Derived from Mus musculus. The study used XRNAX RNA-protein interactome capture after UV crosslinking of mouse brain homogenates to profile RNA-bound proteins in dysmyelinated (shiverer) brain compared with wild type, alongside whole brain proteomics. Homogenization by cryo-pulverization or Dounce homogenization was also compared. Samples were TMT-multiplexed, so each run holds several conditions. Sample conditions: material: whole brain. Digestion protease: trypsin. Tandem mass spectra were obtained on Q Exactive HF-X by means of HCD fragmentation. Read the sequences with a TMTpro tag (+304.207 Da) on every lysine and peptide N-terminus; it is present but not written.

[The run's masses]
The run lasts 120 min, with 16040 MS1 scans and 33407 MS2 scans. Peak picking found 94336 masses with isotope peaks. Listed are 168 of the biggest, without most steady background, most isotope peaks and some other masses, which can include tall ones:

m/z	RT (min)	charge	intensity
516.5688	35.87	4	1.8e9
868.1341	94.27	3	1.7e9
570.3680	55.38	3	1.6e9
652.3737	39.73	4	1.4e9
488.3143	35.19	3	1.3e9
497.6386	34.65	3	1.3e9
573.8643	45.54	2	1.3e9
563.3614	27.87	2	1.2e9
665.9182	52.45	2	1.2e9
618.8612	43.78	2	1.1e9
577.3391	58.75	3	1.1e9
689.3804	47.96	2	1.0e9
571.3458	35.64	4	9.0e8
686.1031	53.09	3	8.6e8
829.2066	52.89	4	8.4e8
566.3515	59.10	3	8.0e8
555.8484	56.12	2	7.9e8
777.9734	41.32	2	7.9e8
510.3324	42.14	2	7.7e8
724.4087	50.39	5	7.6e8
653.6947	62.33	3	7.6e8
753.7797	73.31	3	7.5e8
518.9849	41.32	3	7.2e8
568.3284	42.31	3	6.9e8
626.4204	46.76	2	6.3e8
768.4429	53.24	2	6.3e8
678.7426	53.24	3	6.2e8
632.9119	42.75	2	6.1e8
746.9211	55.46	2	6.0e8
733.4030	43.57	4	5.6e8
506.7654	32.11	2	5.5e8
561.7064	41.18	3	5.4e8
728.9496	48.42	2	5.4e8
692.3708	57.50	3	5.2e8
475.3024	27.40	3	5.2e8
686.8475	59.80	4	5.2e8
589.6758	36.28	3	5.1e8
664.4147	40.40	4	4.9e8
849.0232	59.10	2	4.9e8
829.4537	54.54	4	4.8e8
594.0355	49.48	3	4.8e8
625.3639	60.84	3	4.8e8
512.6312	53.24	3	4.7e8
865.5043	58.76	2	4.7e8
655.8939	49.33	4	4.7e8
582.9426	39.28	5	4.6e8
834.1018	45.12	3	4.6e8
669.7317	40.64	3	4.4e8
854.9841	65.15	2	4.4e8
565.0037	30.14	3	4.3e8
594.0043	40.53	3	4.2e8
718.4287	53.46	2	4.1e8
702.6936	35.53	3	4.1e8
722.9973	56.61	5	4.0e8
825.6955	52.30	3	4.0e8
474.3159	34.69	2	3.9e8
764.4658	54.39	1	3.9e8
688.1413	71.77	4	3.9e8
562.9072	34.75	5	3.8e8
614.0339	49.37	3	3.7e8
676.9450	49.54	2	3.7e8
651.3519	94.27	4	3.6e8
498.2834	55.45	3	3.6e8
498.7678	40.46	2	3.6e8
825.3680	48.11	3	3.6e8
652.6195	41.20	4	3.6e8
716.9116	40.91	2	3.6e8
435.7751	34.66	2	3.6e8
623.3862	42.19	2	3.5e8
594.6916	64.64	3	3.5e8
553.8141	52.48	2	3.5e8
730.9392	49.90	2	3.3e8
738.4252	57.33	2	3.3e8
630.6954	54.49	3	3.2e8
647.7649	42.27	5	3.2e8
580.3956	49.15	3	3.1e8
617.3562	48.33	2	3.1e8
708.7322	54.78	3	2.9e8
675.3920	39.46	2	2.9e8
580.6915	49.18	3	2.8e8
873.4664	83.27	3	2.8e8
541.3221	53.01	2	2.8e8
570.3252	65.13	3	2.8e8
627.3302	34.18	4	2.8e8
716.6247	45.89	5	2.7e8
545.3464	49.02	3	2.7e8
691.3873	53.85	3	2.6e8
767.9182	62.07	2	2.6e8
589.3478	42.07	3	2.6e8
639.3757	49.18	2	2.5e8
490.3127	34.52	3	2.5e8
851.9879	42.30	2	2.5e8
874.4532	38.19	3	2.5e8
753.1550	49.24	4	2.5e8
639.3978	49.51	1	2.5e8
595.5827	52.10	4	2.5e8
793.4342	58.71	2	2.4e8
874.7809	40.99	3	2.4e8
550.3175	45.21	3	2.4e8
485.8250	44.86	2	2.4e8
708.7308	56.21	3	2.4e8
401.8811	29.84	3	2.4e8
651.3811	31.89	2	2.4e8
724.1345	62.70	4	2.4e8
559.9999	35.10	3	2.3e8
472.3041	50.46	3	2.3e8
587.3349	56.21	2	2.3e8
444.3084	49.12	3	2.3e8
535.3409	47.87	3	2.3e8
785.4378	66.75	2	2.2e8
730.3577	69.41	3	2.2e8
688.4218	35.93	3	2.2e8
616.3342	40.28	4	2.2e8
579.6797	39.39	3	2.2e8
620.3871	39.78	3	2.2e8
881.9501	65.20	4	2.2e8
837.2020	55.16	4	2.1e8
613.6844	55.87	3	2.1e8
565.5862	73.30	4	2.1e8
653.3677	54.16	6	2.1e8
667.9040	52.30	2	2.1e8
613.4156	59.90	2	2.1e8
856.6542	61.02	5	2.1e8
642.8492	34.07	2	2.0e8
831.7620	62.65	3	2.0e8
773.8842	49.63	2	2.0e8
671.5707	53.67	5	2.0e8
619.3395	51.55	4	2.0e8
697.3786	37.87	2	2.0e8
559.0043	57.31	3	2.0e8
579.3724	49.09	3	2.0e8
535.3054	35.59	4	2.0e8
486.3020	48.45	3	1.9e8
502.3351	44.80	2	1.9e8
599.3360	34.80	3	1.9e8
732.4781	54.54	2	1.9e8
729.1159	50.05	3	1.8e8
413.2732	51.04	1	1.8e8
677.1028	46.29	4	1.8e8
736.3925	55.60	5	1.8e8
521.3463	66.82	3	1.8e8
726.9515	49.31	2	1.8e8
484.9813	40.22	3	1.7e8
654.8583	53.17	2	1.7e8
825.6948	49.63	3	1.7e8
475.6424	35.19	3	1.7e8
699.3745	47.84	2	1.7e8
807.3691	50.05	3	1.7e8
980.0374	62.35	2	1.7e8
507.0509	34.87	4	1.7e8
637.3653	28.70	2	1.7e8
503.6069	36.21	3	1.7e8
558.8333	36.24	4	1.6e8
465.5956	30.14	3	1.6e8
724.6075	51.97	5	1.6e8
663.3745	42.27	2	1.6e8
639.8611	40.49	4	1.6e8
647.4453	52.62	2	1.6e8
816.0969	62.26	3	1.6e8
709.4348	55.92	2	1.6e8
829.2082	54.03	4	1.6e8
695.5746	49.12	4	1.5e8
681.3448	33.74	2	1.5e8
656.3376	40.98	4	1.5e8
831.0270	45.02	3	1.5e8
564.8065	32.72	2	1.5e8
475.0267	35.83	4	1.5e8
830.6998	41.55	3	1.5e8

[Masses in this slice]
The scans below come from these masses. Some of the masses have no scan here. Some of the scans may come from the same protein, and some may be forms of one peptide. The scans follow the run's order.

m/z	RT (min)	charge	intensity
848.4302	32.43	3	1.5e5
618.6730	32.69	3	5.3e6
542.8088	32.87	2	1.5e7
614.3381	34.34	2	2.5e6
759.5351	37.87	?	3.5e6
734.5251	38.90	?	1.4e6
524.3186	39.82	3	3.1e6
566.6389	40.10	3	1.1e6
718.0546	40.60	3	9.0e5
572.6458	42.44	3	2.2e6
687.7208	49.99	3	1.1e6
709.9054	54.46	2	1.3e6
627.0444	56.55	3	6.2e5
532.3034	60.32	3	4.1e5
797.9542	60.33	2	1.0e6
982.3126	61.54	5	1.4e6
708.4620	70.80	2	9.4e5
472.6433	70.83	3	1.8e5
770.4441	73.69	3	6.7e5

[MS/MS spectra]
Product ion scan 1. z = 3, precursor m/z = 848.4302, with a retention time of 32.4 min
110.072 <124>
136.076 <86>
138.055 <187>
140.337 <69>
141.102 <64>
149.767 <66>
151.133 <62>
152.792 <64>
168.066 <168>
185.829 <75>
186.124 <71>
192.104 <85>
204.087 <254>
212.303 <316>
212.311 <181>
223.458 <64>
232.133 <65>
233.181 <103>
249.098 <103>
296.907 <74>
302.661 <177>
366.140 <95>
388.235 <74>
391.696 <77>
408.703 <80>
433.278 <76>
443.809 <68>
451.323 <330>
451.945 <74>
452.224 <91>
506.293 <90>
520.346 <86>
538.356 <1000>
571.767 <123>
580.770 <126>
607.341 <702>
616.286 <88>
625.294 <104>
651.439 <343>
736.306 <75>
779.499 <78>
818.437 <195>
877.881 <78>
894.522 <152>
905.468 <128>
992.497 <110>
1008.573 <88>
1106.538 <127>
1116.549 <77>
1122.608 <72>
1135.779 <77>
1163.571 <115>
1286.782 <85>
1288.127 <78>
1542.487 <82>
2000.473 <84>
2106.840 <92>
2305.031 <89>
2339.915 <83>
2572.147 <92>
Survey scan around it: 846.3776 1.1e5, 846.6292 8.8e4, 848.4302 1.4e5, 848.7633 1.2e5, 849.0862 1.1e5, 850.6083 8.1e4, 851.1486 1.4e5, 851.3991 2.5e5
Peptide: NSTPNSSGGGGGGSGGNDQLSK (confident)
Protein: RNA-binding motif, single-stranded-interacting protein 2 (Rbms2, Q8VC70)
Assigned peaks:
538.356	y2
607.341	b3
651.439	y3
451.323	y1
818.437	b5
894.522	y5
905.468	b6
1106.538	b9
1163.571	b10
992.497	b7
506.293	b2
1008.573	y6
520.346	y2-18
779.499	y4
1122.608	y8

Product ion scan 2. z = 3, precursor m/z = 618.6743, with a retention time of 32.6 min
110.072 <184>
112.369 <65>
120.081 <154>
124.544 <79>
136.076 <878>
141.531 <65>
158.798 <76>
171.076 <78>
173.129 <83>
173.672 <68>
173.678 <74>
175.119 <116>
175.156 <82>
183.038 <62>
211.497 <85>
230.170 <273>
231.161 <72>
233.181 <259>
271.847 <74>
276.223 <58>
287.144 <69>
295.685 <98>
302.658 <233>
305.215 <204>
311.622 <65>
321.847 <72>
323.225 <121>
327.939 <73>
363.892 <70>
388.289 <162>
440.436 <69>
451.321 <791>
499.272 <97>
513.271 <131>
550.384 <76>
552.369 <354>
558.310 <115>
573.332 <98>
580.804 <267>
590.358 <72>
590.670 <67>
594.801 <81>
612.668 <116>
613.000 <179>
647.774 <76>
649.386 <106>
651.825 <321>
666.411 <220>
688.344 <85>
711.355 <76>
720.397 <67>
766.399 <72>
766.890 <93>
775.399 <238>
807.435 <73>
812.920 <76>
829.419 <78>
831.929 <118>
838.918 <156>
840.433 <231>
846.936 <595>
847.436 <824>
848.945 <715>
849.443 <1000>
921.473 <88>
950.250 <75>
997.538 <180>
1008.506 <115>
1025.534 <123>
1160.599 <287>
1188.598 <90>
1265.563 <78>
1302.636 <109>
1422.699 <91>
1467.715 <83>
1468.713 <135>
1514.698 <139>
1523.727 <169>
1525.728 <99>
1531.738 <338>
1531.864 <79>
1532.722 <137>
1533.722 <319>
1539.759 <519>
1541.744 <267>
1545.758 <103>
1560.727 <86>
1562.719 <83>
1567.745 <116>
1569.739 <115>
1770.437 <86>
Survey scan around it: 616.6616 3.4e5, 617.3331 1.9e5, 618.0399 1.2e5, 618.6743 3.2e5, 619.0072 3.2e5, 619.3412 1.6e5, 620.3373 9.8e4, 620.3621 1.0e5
Peptide: REFSGGSYNTK (confident)
Protein: Serine/threonine-protein kinase MRCK alpha (Cdc42bpa, Q3UU96)
Assigned peaks:
136.076	immonium Y
451.321	y1
552.369	y2
651.825	b9(2+)
1160.599	a8
666.411	y3
305.215	cleaved tag
997.538	a7
613.000	p-17(3+)
120.081	immonium F
513.271	b7(2+)
1025.534	b7
612.668	p-18(3+)
1008.506	b7-17
1302.636	b9
649.386	y3-17
295.685	b2(2+)
573.332	b2-17
1188.598	b8
921.473	b6-17
688.344	y10-18(2+)
594.801	b8(2+)
807.435	b4-17
590.358	b2
231.161	b1(2+)
720.397	b3-17

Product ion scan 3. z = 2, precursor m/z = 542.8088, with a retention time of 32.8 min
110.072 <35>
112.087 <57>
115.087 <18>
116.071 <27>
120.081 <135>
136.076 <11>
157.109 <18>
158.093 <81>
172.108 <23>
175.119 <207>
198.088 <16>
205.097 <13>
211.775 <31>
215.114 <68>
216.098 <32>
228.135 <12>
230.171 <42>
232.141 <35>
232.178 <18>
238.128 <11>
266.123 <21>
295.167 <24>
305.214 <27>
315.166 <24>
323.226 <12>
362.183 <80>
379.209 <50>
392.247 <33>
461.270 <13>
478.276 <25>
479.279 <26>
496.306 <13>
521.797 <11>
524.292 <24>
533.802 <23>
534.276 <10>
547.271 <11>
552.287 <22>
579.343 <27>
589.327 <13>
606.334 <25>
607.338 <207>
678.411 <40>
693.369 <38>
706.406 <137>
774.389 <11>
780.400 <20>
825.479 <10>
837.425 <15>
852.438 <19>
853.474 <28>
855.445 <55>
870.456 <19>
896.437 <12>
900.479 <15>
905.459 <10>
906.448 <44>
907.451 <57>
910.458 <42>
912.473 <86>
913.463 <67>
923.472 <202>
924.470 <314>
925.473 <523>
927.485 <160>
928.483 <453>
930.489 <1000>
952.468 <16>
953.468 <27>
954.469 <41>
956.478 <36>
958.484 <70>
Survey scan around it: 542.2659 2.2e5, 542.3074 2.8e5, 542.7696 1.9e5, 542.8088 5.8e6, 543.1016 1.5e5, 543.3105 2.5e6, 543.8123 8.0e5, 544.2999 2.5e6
Peptide: SNLSFGR (unlikely)
Protein: POTE ankyrin domain family, member G like (Ankrd68, Q9D4J9), if the peptide is right
Assigned peaks:
175.119	y1
706.406	b4
120.081	immonium F
158.093	y1-17
362.183	y3-17
215.114	y2-17
112.087	immonium R-17
379.209	y3
678.411	a4
693.369	y6
232.141	y2
392.247	b1
853.474	b5
305.214	cleaved tag
533.802	p-18(2+)
157.109	y1-18
825.479	a5

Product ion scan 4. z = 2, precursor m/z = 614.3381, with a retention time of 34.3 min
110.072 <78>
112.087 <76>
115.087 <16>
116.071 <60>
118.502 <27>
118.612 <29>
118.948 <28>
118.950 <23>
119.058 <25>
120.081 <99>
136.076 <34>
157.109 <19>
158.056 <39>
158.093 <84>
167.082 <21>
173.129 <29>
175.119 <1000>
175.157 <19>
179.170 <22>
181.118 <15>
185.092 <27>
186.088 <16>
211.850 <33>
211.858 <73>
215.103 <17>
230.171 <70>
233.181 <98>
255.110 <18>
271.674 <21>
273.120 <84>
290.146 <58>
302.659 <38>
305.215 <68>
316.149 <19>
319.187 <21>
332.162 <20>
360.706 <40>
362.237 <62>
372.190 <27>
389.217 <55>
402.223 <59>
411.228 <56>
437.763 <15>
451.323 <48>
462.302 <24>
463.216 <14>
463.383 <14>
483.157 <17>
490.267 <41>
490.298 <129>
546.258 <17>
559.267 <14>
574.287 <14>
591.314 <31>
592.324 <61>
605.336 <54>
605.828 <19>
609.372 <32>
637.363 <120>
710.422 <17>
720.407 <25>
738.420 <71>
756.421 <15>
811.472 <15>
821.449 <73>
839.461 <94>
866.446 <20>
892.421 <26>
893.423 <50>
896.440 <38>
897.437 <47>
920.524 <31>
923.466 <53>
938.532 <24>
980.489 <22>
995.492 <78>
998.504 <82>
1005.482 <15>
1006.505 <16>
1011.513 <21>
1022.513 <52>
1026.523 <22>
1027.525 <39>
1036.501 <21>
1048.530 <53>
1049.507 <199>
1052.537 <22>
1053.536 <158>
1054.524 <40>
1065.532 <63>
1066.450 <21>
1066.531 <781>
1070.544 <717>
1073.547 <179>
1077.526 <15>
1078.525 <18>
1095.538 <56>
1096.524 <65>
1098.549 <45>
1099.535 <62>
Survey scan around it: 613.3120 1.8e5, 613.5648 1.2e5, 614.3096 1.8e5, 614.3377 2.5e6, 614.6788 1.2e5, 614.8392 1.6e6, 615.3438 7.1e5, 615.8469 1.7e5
Peptide: GQFTTVDR (confident)
Protein: Protein DOP1B (Dop1b, Q3UHQ6)
Assigned peaks:
175.119	y1
490.298	b2
637.363	b3
120.081	immonium F
839.461	b5
273.120	y2-17
158.093	y1-17
112.087	immonium R-17
821.449	b5-18
738.420	b4
305.215	cleaved tag
362.237	b1
290.146	y2
389.217	y3
605.336	p-18(2+)
490.267	y4
609.372	a3
920.524	b6-18
591.314	y5
372.190	y3-17
720.407	b4-18
938.532	b6
462.302	a2
866.446	y7
605.828	p-17(2+)
157.109	y1-18
710.422	a4
811.472	a5
574.287	y5-17

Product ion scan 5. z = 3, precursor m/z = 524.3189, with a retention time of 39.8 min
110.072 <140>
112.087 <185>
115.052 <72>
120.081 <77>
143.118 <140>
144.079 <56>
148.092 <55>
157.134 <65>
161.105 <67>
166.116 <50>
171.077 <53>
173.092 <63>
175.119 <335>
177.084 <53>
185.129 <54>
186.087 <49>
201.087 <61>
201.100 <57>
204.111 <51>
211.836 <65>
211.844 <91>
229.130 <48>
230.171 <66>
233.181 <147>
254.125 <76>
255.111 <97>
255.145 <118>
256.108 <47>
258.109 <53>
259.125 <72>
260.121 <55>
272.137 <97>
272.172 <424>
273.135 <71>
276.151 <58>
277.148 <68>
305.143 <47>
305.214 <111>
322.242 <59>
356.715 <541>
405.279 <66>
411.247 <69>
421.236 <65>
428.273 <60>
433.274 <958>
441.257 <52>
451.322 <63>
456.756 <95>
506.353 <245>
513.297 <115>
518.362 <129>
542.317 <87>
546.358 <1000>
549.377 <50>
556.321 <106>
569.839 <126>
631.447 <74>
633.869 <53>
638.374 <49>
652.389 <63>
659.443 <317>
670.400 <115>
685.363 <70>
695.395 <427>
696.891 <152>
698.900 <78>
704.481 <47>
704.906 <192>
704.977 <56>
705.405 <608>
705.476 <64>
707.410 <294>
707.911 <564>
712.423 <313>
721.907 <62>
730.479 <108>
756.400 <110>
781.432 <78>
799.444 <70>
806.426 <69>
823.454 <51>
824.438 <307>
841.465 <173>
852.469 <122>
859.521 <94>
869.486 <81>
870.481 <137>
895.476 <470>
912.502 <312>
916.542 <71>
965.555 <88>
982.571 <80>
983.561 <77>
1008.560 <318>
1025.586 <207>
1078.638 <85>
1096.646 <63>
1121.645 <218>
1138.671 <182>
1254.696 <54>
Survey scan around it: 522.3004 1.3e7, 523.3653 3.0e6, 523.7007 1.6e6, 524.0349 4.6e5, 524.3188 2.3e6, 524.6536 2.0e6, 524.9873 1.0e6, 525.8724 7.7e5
Peptide: QLLAEGINRPR (confident)
Protein: DNA topoisomerase 3-beta-1 (Top3b, Q9Z321)
Assigned peaks:
546.358	b2
433.274	b1
356.715	y6(2+)
895.476	y8-17
695.395	y6-17
272.172	y2
175.119	y1
1008.560	y9-17
659.443	b3
712.423	y6
912.502	y8
824.438	y7-17
1121.645	y10-17
1025.586	y9
112.087	immonium R-17
1138.671	y10
841.465	y7
518.362	a2
569.839	y10(2+)
255.145	y2-17
513.297	y9(2+)
305.214	cleaved tag
730.479	b4
456.756	y8(2+)
859.521	b5
542.317	y4
631.447	a3
916.542	b6
411.247	y3-17
405.279	a1
421.236	y7(2+)
157.134	internal-LA-28
173.092	internal-AE-28
201.087	internal-AE
428.273	y3
185.129	internal-LA
258.109	internal-AEG
441.257	internal-GINR
823.454	y7-18
638.374	y5-17

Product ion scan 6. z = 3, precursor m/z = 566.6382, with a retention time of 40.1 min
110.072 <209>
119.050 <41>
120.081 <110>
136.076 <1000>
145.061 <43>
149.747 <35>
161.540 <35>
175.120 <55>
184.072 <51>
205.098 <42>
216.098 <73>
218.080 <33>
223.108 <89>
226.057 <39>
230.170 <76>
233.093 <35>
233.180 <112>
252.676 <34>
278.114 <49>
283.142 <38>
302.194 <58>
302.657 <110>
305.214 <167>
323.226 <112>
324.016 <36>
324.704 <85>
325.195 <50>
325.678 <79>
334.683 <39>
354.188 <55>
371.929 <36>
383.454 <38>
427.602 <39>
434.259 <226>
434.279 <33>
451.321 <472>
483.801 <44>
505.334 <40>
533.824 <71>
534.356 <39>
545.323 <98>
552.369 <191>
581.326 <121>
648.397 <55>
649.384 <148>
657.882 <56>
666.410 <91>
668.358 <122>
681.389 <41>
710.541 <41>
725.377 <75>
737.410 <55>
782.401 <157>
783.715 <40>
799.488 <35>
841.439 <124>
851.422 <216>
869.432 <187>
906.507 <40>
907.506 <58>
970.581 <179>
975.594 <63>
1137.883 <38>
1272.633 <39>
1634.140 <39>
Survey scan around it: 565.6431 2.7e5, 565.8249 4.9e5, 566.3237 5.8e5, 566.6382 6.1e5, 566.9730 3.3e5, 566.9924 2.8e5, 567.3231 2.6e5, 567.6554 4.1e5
Against scan 2, the neutral mass is about 156.11 Da lighter. Shared peaks include scan 2's y1, y2 and y3. Shifted by that mass: scan 2's b2 to 434.259 (b1 here), b7 to 869.432 (b6 here).
Peptide: EFSGGSYNTK (confident)
Protein: Serine/threonine-protein kinase MRCK alpha (Cdc42bpa, Q3UU96)
Assigned peaks:
136.076	immonium Y
451.321	y1
434.259	b1
851.422	b6-18
552.369	y2
869.432	b6
305.214	cleaved tag
782.401	b5
649.384	y3-17
841.439	a6
668.358	b3
581.326	b2
120.081	immonium F
666.410	y3
324.704	y3-18(2+)
725.377	b4
216.098	internal-NT
648.397	y3-18
325.195	y3-17(2+)
278.114	internal-YN
145.061	internal-SG
534.356	y2-18

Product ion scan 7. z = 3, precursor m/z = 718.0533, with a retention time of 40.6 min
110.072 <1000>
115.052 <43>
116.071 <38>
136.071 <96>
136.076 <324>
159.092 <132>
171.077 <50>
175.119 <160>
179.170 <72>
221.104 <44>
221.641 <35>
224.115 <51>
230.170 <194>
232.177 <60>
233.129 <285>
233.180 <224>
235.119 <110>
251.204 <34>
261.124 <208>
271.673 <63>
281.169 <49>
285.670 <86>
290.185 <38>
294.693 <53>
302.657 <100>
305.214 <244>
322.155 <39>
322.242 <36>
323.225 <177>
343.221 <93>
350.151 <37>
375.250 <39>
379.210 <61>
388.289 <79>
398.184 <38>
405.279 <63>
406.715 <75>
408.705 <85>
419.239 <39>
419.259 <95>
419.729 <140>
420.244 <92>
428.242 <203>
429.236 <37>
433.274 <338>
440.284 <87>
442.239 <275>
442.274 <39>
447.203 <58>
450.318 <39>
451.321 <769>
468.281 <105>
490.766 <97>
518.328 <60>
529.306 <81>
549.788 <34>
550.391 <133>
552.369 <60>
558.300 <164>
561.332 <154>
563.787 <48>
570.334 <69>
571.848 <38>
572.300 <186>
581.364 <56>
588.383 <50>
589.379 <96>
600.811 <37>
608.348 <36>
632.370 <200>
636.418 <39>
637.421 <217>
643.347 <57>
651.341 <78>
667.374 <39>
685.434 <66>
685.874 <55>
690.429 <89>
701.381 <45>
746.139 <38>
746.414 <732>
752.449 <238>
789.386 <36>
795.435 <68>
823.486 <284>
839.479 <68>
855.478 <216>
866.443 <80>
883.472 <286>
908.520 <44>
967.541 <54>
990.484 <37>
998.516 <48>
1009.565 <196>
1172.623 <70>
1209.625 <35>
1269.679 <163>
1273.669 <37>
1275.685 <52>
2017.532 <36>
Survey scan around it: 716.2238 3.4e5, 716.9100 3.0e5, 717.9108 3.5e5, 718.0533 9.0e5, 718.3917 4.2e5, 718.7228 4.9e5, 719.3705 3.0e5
Peptide: QQANHPYWADSVK (confident)
Protein: DNA topoisomerase 3-beta-1 (Top3b, Q9Z321)
Assigned peaks:
110.072	immonium H
451.321	y1
746.414	b4
433.274	b1
136.076	immonium Y
883.472	b5
233.129	internal-PY-28
823.486	y5
442.239	b5(2+)
305.214	cleaved tag
752.449	y4
637.421	y3
855.478	a5
261.124	internal-PY
632.370	b3
1009.565	y6
572.300	b7(2+)
1269.679	y8
561.332	b2
550.391	y2
159.092	immonium W
235.119	internal-HP
490.766	b6(2+)
866.443	b5-17
1172.623	y7
405.279	a1
447.203	internal-PYW
563.787	b7-17(2+)
322.155	internal-YW-28
398.184	internal-HPY
350.151	internal-YW

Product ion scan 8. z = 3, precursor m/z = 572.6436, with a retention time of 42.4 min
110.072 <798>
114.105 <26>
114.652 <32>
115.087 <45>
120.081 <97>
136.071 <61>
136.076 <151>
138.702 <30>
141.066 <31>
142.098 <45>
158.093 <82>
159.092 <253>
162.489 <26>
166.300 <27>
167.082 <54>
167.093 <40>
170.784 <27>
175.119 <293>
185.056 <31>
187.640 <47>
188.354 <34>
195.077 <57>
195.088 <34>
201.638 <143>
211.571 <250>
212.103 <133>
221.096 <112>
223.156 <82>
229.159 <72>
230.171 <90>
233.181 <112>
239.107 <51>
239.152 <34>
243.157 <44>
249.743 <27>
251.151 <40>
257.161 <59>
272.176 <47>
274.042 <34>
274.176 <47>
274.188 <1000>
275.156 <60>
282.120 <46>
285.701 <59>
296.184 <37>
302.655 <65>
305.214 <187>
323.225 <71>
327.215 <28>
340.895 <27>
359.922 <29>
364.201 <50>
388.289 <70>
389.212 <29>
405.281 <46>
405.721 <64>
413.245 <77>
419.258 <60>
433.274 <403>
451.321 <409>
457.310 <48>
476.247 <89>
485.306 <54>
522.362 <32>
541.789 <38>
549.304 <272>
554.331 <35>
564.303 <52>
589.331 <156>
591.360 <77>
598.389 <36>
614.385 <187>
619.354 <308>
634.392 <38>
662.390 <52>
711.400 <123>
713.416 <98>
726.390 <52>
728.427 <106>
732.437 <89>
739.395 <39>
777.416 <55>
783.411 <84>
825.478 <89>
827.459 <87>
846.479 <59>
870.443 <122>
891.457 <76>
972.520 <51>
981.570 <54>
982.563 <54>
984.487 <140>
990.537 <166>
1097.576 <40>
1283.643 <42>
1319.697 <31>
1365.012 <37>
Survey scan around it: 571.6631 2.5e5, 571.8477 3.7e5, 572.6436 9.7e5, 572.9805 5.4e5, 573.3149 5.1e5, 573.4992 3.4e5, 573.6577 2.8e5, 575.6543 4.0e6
Peptide: QWLNSGHISDVR (confident)
Protein: Protein phosphatase 1 regulatory subunit 12A (Ppp1r12a, Q9DBR7)
Assigned peaks:
274.188	y2
110.072	immonium H
433.274	b1
619.354	b2
175.119	y1
159.092	immonium W
305.214	cleaved tag
990.537	b6
589.331	y5
984.487	y9
870.443	y8
732.437	b3
476.247	y4
783.411	y7
158.093	y1-17
223.156	internal-HI-28
591.360	a2
846.479	b4
257.161	y2-17
564.303	b7(2+)
726.390	y6
972.520	b6-18
282.120	internal-SGH
405.281	a1
1283.643	y11
1097.576	y10
251.151	internal-HI
167.093	internal-GH-28
195.088	internal-GH
389.212	y3

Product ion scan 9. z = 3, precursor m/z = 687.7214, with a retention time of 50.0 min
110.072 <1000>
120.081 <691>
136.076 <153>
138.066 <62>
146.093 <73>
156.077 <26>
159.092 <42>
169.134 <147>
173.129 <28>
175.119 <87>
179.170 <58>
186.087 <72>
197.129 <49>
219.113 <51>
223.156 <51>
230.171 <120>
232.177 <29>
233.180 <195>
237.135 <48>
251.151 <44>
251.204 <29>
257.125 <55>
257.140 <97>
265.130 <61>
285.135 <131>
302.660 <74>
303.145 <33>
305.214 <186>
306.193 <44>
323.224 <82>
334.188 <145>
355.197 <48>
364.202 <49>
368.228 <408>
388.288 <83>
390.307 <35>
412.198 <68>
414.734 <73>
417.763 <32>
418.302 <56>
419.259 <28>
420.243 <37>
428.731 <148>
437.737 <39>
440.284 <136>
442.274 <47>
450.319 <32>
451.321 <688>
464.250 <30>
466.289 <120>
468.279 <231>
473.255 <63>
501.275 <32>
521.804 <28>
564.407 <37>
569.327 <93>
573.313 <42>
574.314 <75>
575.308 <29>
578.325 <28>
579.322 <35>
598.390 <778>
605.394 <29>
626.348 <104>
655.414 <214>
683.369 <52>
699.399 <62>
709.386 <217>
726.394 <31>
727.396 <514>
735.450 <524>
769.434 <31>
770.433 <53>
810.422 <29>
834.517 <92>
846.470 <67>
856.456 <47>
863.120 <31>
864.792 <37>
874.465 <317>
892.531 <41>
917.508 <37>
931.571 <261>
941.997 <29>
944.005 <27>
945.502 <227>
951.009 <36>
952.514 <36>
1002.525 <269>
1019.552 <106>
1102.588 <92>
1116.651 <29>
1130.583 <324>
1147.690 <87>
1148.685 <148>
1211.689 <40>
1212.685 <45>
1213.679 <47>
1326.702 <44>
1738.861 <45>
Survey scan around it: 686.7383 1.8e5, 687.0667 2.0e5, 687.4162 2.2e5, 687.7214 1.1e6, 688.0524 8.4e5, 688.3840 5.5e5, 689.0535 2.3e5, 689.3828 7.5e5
Peptide: YTGTFAGQPVHFK (confident)
Protein: DNA topoisomerase 3-beta-1 (Top3b, Q9Z321)
Assigned peaks:
110.072	immonium H
598.390	y2
120.081	immonium F
451.321	y1
735.450	y3
727.396	b4
368.228	y3(2+)
1130.583	b8
874.465	b5
1002.525	b7
931.571	y5
468.279	b1
945.502	b6
709.386	b4-18
305.214	cleaved tag
136.076	immonium Y
169.134	internal-PV-28
334.188	internal-PVH
440.284	a1
285.135	internal-HF
466.289	y5(2+)
626.348	b3
257.140	internal-HF-28
569.327	b2
1102.588	a8
834.517	y4
186.087	internal-GQ
846.470	a5
699.399	a4
257.125	internal-AGQ
219.113	internal-FA
197.129	internal-PV
237.135	internal-VH
856.456	b5-18
1326.702	b10
917.508	a6
417.763	y4(2+)
1116.651	y7
521.804	y6-17(2+)

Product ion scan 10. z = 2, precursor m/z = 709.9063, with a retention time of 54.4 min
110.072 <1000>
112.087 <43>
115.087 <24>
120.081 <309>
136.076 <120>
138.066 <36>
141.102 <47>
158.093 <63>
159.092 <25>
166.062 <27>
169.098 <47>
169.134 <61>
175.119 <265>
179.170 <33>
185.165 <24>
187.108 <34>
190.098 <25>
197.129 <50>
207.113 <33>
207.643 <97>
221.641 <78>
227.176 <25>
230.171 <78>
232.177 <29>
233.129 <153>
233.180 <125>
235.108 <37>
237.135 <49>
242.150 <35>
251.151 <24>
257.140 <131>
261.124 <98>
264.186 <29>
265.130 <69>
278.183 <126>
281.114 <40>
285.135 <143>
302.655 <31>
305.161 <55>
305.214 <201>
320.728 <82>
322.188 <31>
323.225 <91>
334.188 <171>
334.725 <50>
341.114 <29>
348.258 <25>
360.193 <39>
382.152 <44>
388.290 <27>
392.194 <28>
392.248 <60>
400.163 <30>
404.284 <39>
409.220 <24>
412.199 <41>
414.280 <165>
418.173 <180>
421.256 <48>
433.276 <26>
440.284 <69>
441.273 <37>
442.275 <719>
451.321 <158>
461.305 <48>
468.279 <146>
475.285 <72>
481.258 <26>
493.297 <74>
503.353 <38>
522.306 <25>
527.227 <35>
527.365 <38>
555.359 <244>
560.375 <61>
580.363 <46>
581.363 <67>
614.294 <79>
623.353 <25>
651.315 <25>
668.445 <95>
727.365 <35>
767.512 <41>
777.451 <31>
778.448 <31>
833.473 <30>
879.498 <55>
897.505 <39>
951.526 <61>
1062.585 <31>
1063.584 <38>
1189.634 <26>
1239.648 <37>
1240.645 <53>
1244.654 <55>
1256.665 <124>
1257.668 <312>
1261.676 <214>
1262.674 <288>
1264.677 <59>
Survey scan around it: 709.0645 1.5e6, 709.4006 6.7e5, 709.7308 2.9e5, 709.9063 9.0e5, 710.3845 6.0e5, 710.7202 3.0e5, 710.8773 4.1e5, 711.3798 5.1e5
Peptide: YLQSTISFR (confident)
Protein: DNA topoisomerase 3-beta-1 (Top3b, Q9Z321)
Assigned peaks:
120.081	immonium F
175.119	y1
305.214	cleaved tag
468.279	b1
136.076	immonium Y
440.284	a1
581.363	b2
158.093	y1-17
951.526	y8
879.498	b5-18
305.161	y2-17
112.087	immonium R-17
897.505	b5
778.448	b4-18
322.188	y2
392.194	y3-17
522.306	y4
623.353	y5
409.220	y3

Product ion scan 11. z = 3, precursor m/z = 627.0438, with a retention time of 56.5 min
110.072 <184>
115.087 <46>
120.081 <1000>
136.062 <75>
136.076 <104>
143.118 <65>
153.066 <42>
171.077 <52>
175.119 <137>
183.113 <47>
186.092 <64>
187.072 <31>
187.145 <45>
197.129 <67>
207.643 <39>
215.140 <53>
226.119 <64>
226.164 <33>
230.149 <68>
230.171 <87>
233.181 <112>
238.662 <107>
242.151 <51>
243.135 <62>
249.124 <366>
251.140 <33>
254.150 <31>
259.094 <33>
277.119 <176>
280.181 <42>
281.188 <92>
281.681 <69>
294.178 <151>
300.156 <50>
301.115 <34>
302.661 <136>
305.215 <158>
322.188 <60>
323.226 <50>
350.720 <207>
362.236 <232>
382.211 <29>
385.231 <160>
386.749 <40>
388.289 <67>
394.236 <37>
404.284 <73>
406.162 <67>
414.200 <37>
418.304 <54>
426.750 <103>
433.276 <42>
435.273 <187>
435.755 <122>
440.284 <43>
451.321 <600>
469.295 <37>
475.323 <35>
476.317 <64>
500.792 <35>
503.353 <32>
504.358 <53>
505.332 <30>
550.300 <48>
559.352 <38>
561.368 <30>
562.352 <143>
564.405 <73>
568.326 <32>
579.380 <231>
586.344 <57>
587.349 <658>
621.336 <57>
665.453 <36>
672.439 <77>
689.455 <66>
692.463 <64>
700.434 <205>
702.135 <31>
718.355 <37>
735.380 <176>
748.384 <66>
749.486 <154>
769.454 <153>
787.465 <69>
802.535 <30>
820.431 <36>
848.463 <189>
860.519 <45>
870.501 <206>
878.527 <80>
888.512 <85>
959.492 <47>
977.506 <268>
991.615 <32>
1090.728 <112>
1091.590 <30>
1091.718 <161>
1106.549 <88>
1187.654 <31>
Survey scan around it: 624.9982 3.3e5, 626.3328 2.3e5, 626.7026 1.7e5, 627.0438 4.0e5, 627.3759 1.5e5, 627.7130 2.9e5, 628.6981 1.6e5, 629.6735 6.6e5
Peptide: GPQLSTLEGLQK (confident)
Protein: Erythrocyte membrane protein band 4.1 like 3 (Epb41l3, A0A5F8MPE1)
Assigned peaks:
587.349	b3
451.321	y1
362.236	b1
579.380	y2
870.501	b6-18
700.434	b4
305.215	cleaved tag
749.486	y4
769.454	b5-18
562.352	y2-17
888.512	b6
878.527	y5
672.439	a4
281.681	y2-17(2+)
787.465	b5
692.463	y3
300.156	internal-LEG
860.519	y5-18
559.352	a3
226.164	y1(2+)
991.615	y6
1187.654	b9
561.368	y2-18

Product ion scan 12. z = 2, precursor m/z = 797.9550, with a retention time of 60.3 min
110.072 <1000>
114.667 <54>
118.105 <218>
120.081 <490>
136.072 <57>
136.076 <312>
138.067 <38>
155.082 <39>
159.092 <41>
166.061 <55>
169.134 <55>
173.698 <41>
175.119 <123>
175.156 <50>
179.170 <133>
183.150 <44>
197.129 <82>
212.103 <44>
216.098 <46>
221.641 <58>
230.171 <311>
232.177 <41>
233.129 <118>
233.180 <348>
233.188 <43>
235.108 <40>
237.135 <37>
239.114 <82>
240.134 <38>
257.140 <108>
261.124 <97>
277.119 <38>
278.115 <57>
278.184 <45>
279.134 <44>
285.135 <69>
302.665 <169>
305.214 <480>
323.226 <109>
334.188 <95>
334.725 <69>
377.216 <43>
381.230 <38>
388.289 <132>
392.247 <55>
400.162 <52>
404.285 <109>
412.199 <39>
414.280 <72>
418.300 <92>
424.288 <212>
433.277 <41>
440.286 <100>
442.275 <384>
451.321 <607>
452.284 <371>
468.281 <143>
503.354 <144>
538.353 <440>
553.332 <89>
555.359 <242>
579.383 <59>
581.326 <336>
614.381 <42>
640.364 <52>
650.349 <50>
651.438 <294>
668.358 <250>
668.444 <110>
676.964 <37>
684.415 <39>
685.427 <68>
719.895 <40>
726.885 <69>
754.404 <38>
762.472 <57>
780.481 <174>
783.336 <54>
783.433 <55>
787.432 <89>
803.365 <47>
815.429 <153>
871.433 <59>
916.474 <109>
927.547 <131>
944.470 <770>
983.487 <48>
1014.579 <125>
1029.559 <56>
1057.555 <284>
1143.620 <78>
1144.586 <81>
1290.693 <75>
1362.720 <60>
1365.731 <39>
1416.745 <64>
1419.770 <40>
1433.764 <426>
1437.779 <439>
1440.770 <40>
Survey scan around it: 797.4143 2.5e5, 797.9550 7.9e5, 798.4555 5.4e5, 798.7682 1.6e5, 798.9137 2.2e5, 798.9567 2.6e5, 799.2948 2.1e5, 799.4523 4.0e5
Peptide: FESFEISK (confident)
Protein: 1-phosphatidylinositol 4,5-bisphosphate phosphodiesterase beta-1 (Plcb1, Q9Z1B3)
Assigned peaks:
944.470	b5
451.321	y1
120.081	immonium F
305.214	cleaved tag
538.353	y2
452.284	b1
581.326	b2
651.438	y3
1057.555	b6
668.358	b3
424.288	a1
780.481	y4
815.429	b4
927.547	y5
1014.579	y6
916.474	a5
787.432	a4
553.332	a2
1144.586	b7
1143.620	y7
762.472	y4-18
1029.559	a6
640.364	a3
650.349	b3-18

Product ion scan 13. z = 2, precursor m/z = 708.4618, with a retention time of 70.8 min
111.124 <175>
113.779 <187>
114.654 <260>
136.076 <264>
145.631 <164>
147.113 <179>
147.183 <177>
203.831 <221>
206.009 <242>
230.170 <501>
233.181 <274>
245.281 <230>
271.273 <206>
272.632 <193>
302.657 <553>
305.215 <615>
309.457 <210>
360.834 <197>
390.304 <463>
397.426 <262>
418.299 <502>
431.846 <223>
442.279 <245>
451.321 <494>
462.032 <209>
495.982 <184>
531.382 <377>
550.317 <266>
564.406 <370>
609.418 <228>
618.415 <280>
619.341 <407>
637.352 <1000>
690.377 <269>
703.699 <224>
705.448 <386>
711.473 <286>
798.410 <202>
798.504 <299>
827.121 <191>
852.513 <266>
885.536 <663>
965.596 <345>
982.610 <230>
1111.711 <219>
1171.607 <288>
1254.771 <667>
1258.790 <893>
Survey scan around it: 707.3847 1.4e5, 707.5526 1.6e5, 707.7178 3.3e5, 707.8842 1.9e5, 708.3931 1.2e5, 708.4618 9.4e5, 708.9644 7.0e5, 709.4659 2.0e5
Peptide: LLSSFLK (confident)
Protein: Protein 4.1 (Epb41, P48193) (or a close relative)
Assigned peaks:
885.536	y5
305.215	cleaved tag
418.299	b1
451.321	y1
390.304	a1
705.448	b4
531.382	b2
564.406	y2
965.596	b6
798.504	y4
711.473	y3
618.415	b3
852.513	b5

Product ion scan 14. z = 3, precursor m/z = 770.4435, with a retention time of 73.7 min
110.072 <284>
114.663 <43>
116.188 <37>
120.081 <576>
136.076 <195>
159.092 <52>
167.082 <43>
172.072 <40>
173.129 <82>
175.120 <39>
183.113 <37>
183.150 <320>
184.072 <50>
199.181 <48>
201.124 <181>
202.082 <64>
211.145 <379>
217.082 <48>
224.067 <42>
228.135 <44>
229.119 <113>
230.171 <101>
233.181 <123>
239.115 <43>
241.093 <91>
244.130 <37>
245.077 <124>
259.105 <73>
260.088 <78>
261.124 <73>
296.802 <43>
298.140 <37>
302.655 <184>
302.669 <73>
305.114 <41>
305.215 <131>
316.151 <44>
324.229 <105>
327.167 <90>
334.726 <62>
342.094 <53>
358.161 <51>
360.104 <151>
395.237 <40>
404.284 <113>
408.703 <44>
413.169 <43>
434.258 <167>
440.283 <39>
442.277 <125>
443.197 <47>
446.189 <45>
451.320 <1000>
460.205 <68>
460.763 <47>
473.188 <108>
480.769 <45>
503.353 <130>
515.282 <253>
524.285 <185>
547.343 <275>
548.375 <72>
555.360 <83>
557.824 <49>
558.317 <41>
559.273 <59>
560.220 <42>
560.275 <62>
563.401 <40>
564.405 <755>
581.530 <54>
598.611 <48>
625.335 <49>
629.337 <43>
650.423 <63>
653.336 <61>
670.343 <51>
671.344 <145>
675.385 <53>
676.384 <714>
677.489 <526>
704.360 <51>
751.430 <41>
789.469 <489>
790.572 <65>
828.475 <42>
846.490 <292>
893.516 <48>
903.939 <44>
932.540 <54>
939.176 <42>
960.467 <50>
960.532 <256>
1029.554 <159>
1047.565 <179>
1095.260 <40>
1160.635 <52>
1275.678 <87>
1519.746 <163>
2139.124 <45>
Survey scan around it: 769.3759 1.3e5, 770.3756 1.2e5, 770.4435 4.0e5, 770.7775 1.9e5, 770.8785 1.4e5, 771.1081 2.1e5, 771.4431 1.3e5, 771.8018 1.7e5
Peptide: EIELGNSLDEDIILK (confident)
Protein: Protein 4.1 (Epb41, P48193)
Assigned peaks:
451.320	y1
564.405	y2
676.384	b3
677.489	y3
789.469	b4
846.490	b5
547.343	b2
960.532	b6
201.124	internal-SL
1047.565	b7
434.258	b1
1519.746	b11
1029.554	b7-18
360.104	internal-DED
305.215	cleaved tag
245.077	internal-DE
229.119	internal-LD
473.188	internal-LDED
241.093	internal-GNS-18
1275.678	b9
173.129	internal-SL-28
259.105	internal-GNS
790.572	y4
202.082	internal-NS
932.540	a6
342.094	internal-DED-18
358.161	internal-LDE
184.072	internal-NS-18
217.082	internal-DE-28
316.151	internal-SLD
828.475	b5-18
172.072	internal-GN
298.140	internal-SLD-18
183.113	internal-SL-18

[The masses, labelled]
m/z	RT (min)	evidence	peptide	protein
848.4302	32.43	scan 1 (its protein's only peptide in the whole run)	NSTPNSSGGGGGGSGGNDQLSK	Rbms2 (rests on one peptide)
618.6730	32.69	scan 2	REFSGGSYNTK	Cdc42bpa
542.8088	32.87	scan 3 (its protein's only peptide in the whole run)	SNLSFGR (only a guess)	Ankrd68, if the peptide is right (rests on one peptide)
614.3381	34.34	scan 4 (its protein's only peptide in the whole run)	GQFTTVDR	Dop1b (rests on one peptide)
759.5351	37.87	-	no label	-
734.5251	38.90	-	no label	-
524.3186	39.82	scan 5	QLLAEGINRPR	Top3b
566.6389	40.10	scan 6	EFSGGSYNTK	Cdc42bpa
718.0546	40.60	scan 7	QQANHPYWADSVK	Top3b
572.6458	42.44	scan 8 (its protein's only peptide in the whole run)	QWLNSGHISDVR	Ppp1r12a (rests on one peptide)
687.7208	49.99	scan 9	YTGTFAGQPVHFK	Top3b
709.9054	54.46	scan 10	YLQSTISFR	Top3b
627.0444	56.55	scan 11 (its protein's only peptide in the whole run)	GPQLSTLEGLQK	Epb41l3 (rests on one peptide)
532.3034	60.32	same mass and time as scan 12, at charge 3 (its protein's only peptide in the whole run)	FESFEISK	Plcb1 (rests on one peptide)
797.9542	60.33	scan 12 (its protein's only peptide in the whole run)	FESFEISK	Plcb1 (rests on one peptide)
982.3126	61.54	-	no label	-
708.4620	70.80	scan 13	LLSSFLK	Epb41 (or a close relative)
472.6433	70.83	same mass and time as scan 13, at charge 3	LLSSFLK	Epb41 (or a close relative)
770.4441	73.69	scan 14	EIELGNSLDEDIILK	Epb41

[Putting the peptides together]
- Scans 2 and 6: 2 peptides of Serine/threonine-protein kinase MRCK alpha (Cdc42bpa, Q3UU96). These scans cover residues 1635-1645 of its 1719 residues.
- Scans 5, 7, 9 and 10: 4 peptides of DNA topoisomerase 3-beta-1 (Top3b, Q9Z321). These scans cover residues 41-53, 356-379 and 426-434 of its 862 residues.
- Scans 13 and 14: 2 peptides of Protein 4.1 (Epb41, P48193). These scans cover residues 84-90 and 117-131 of its 858 residues. 1 of the peptides could also come from a close relative.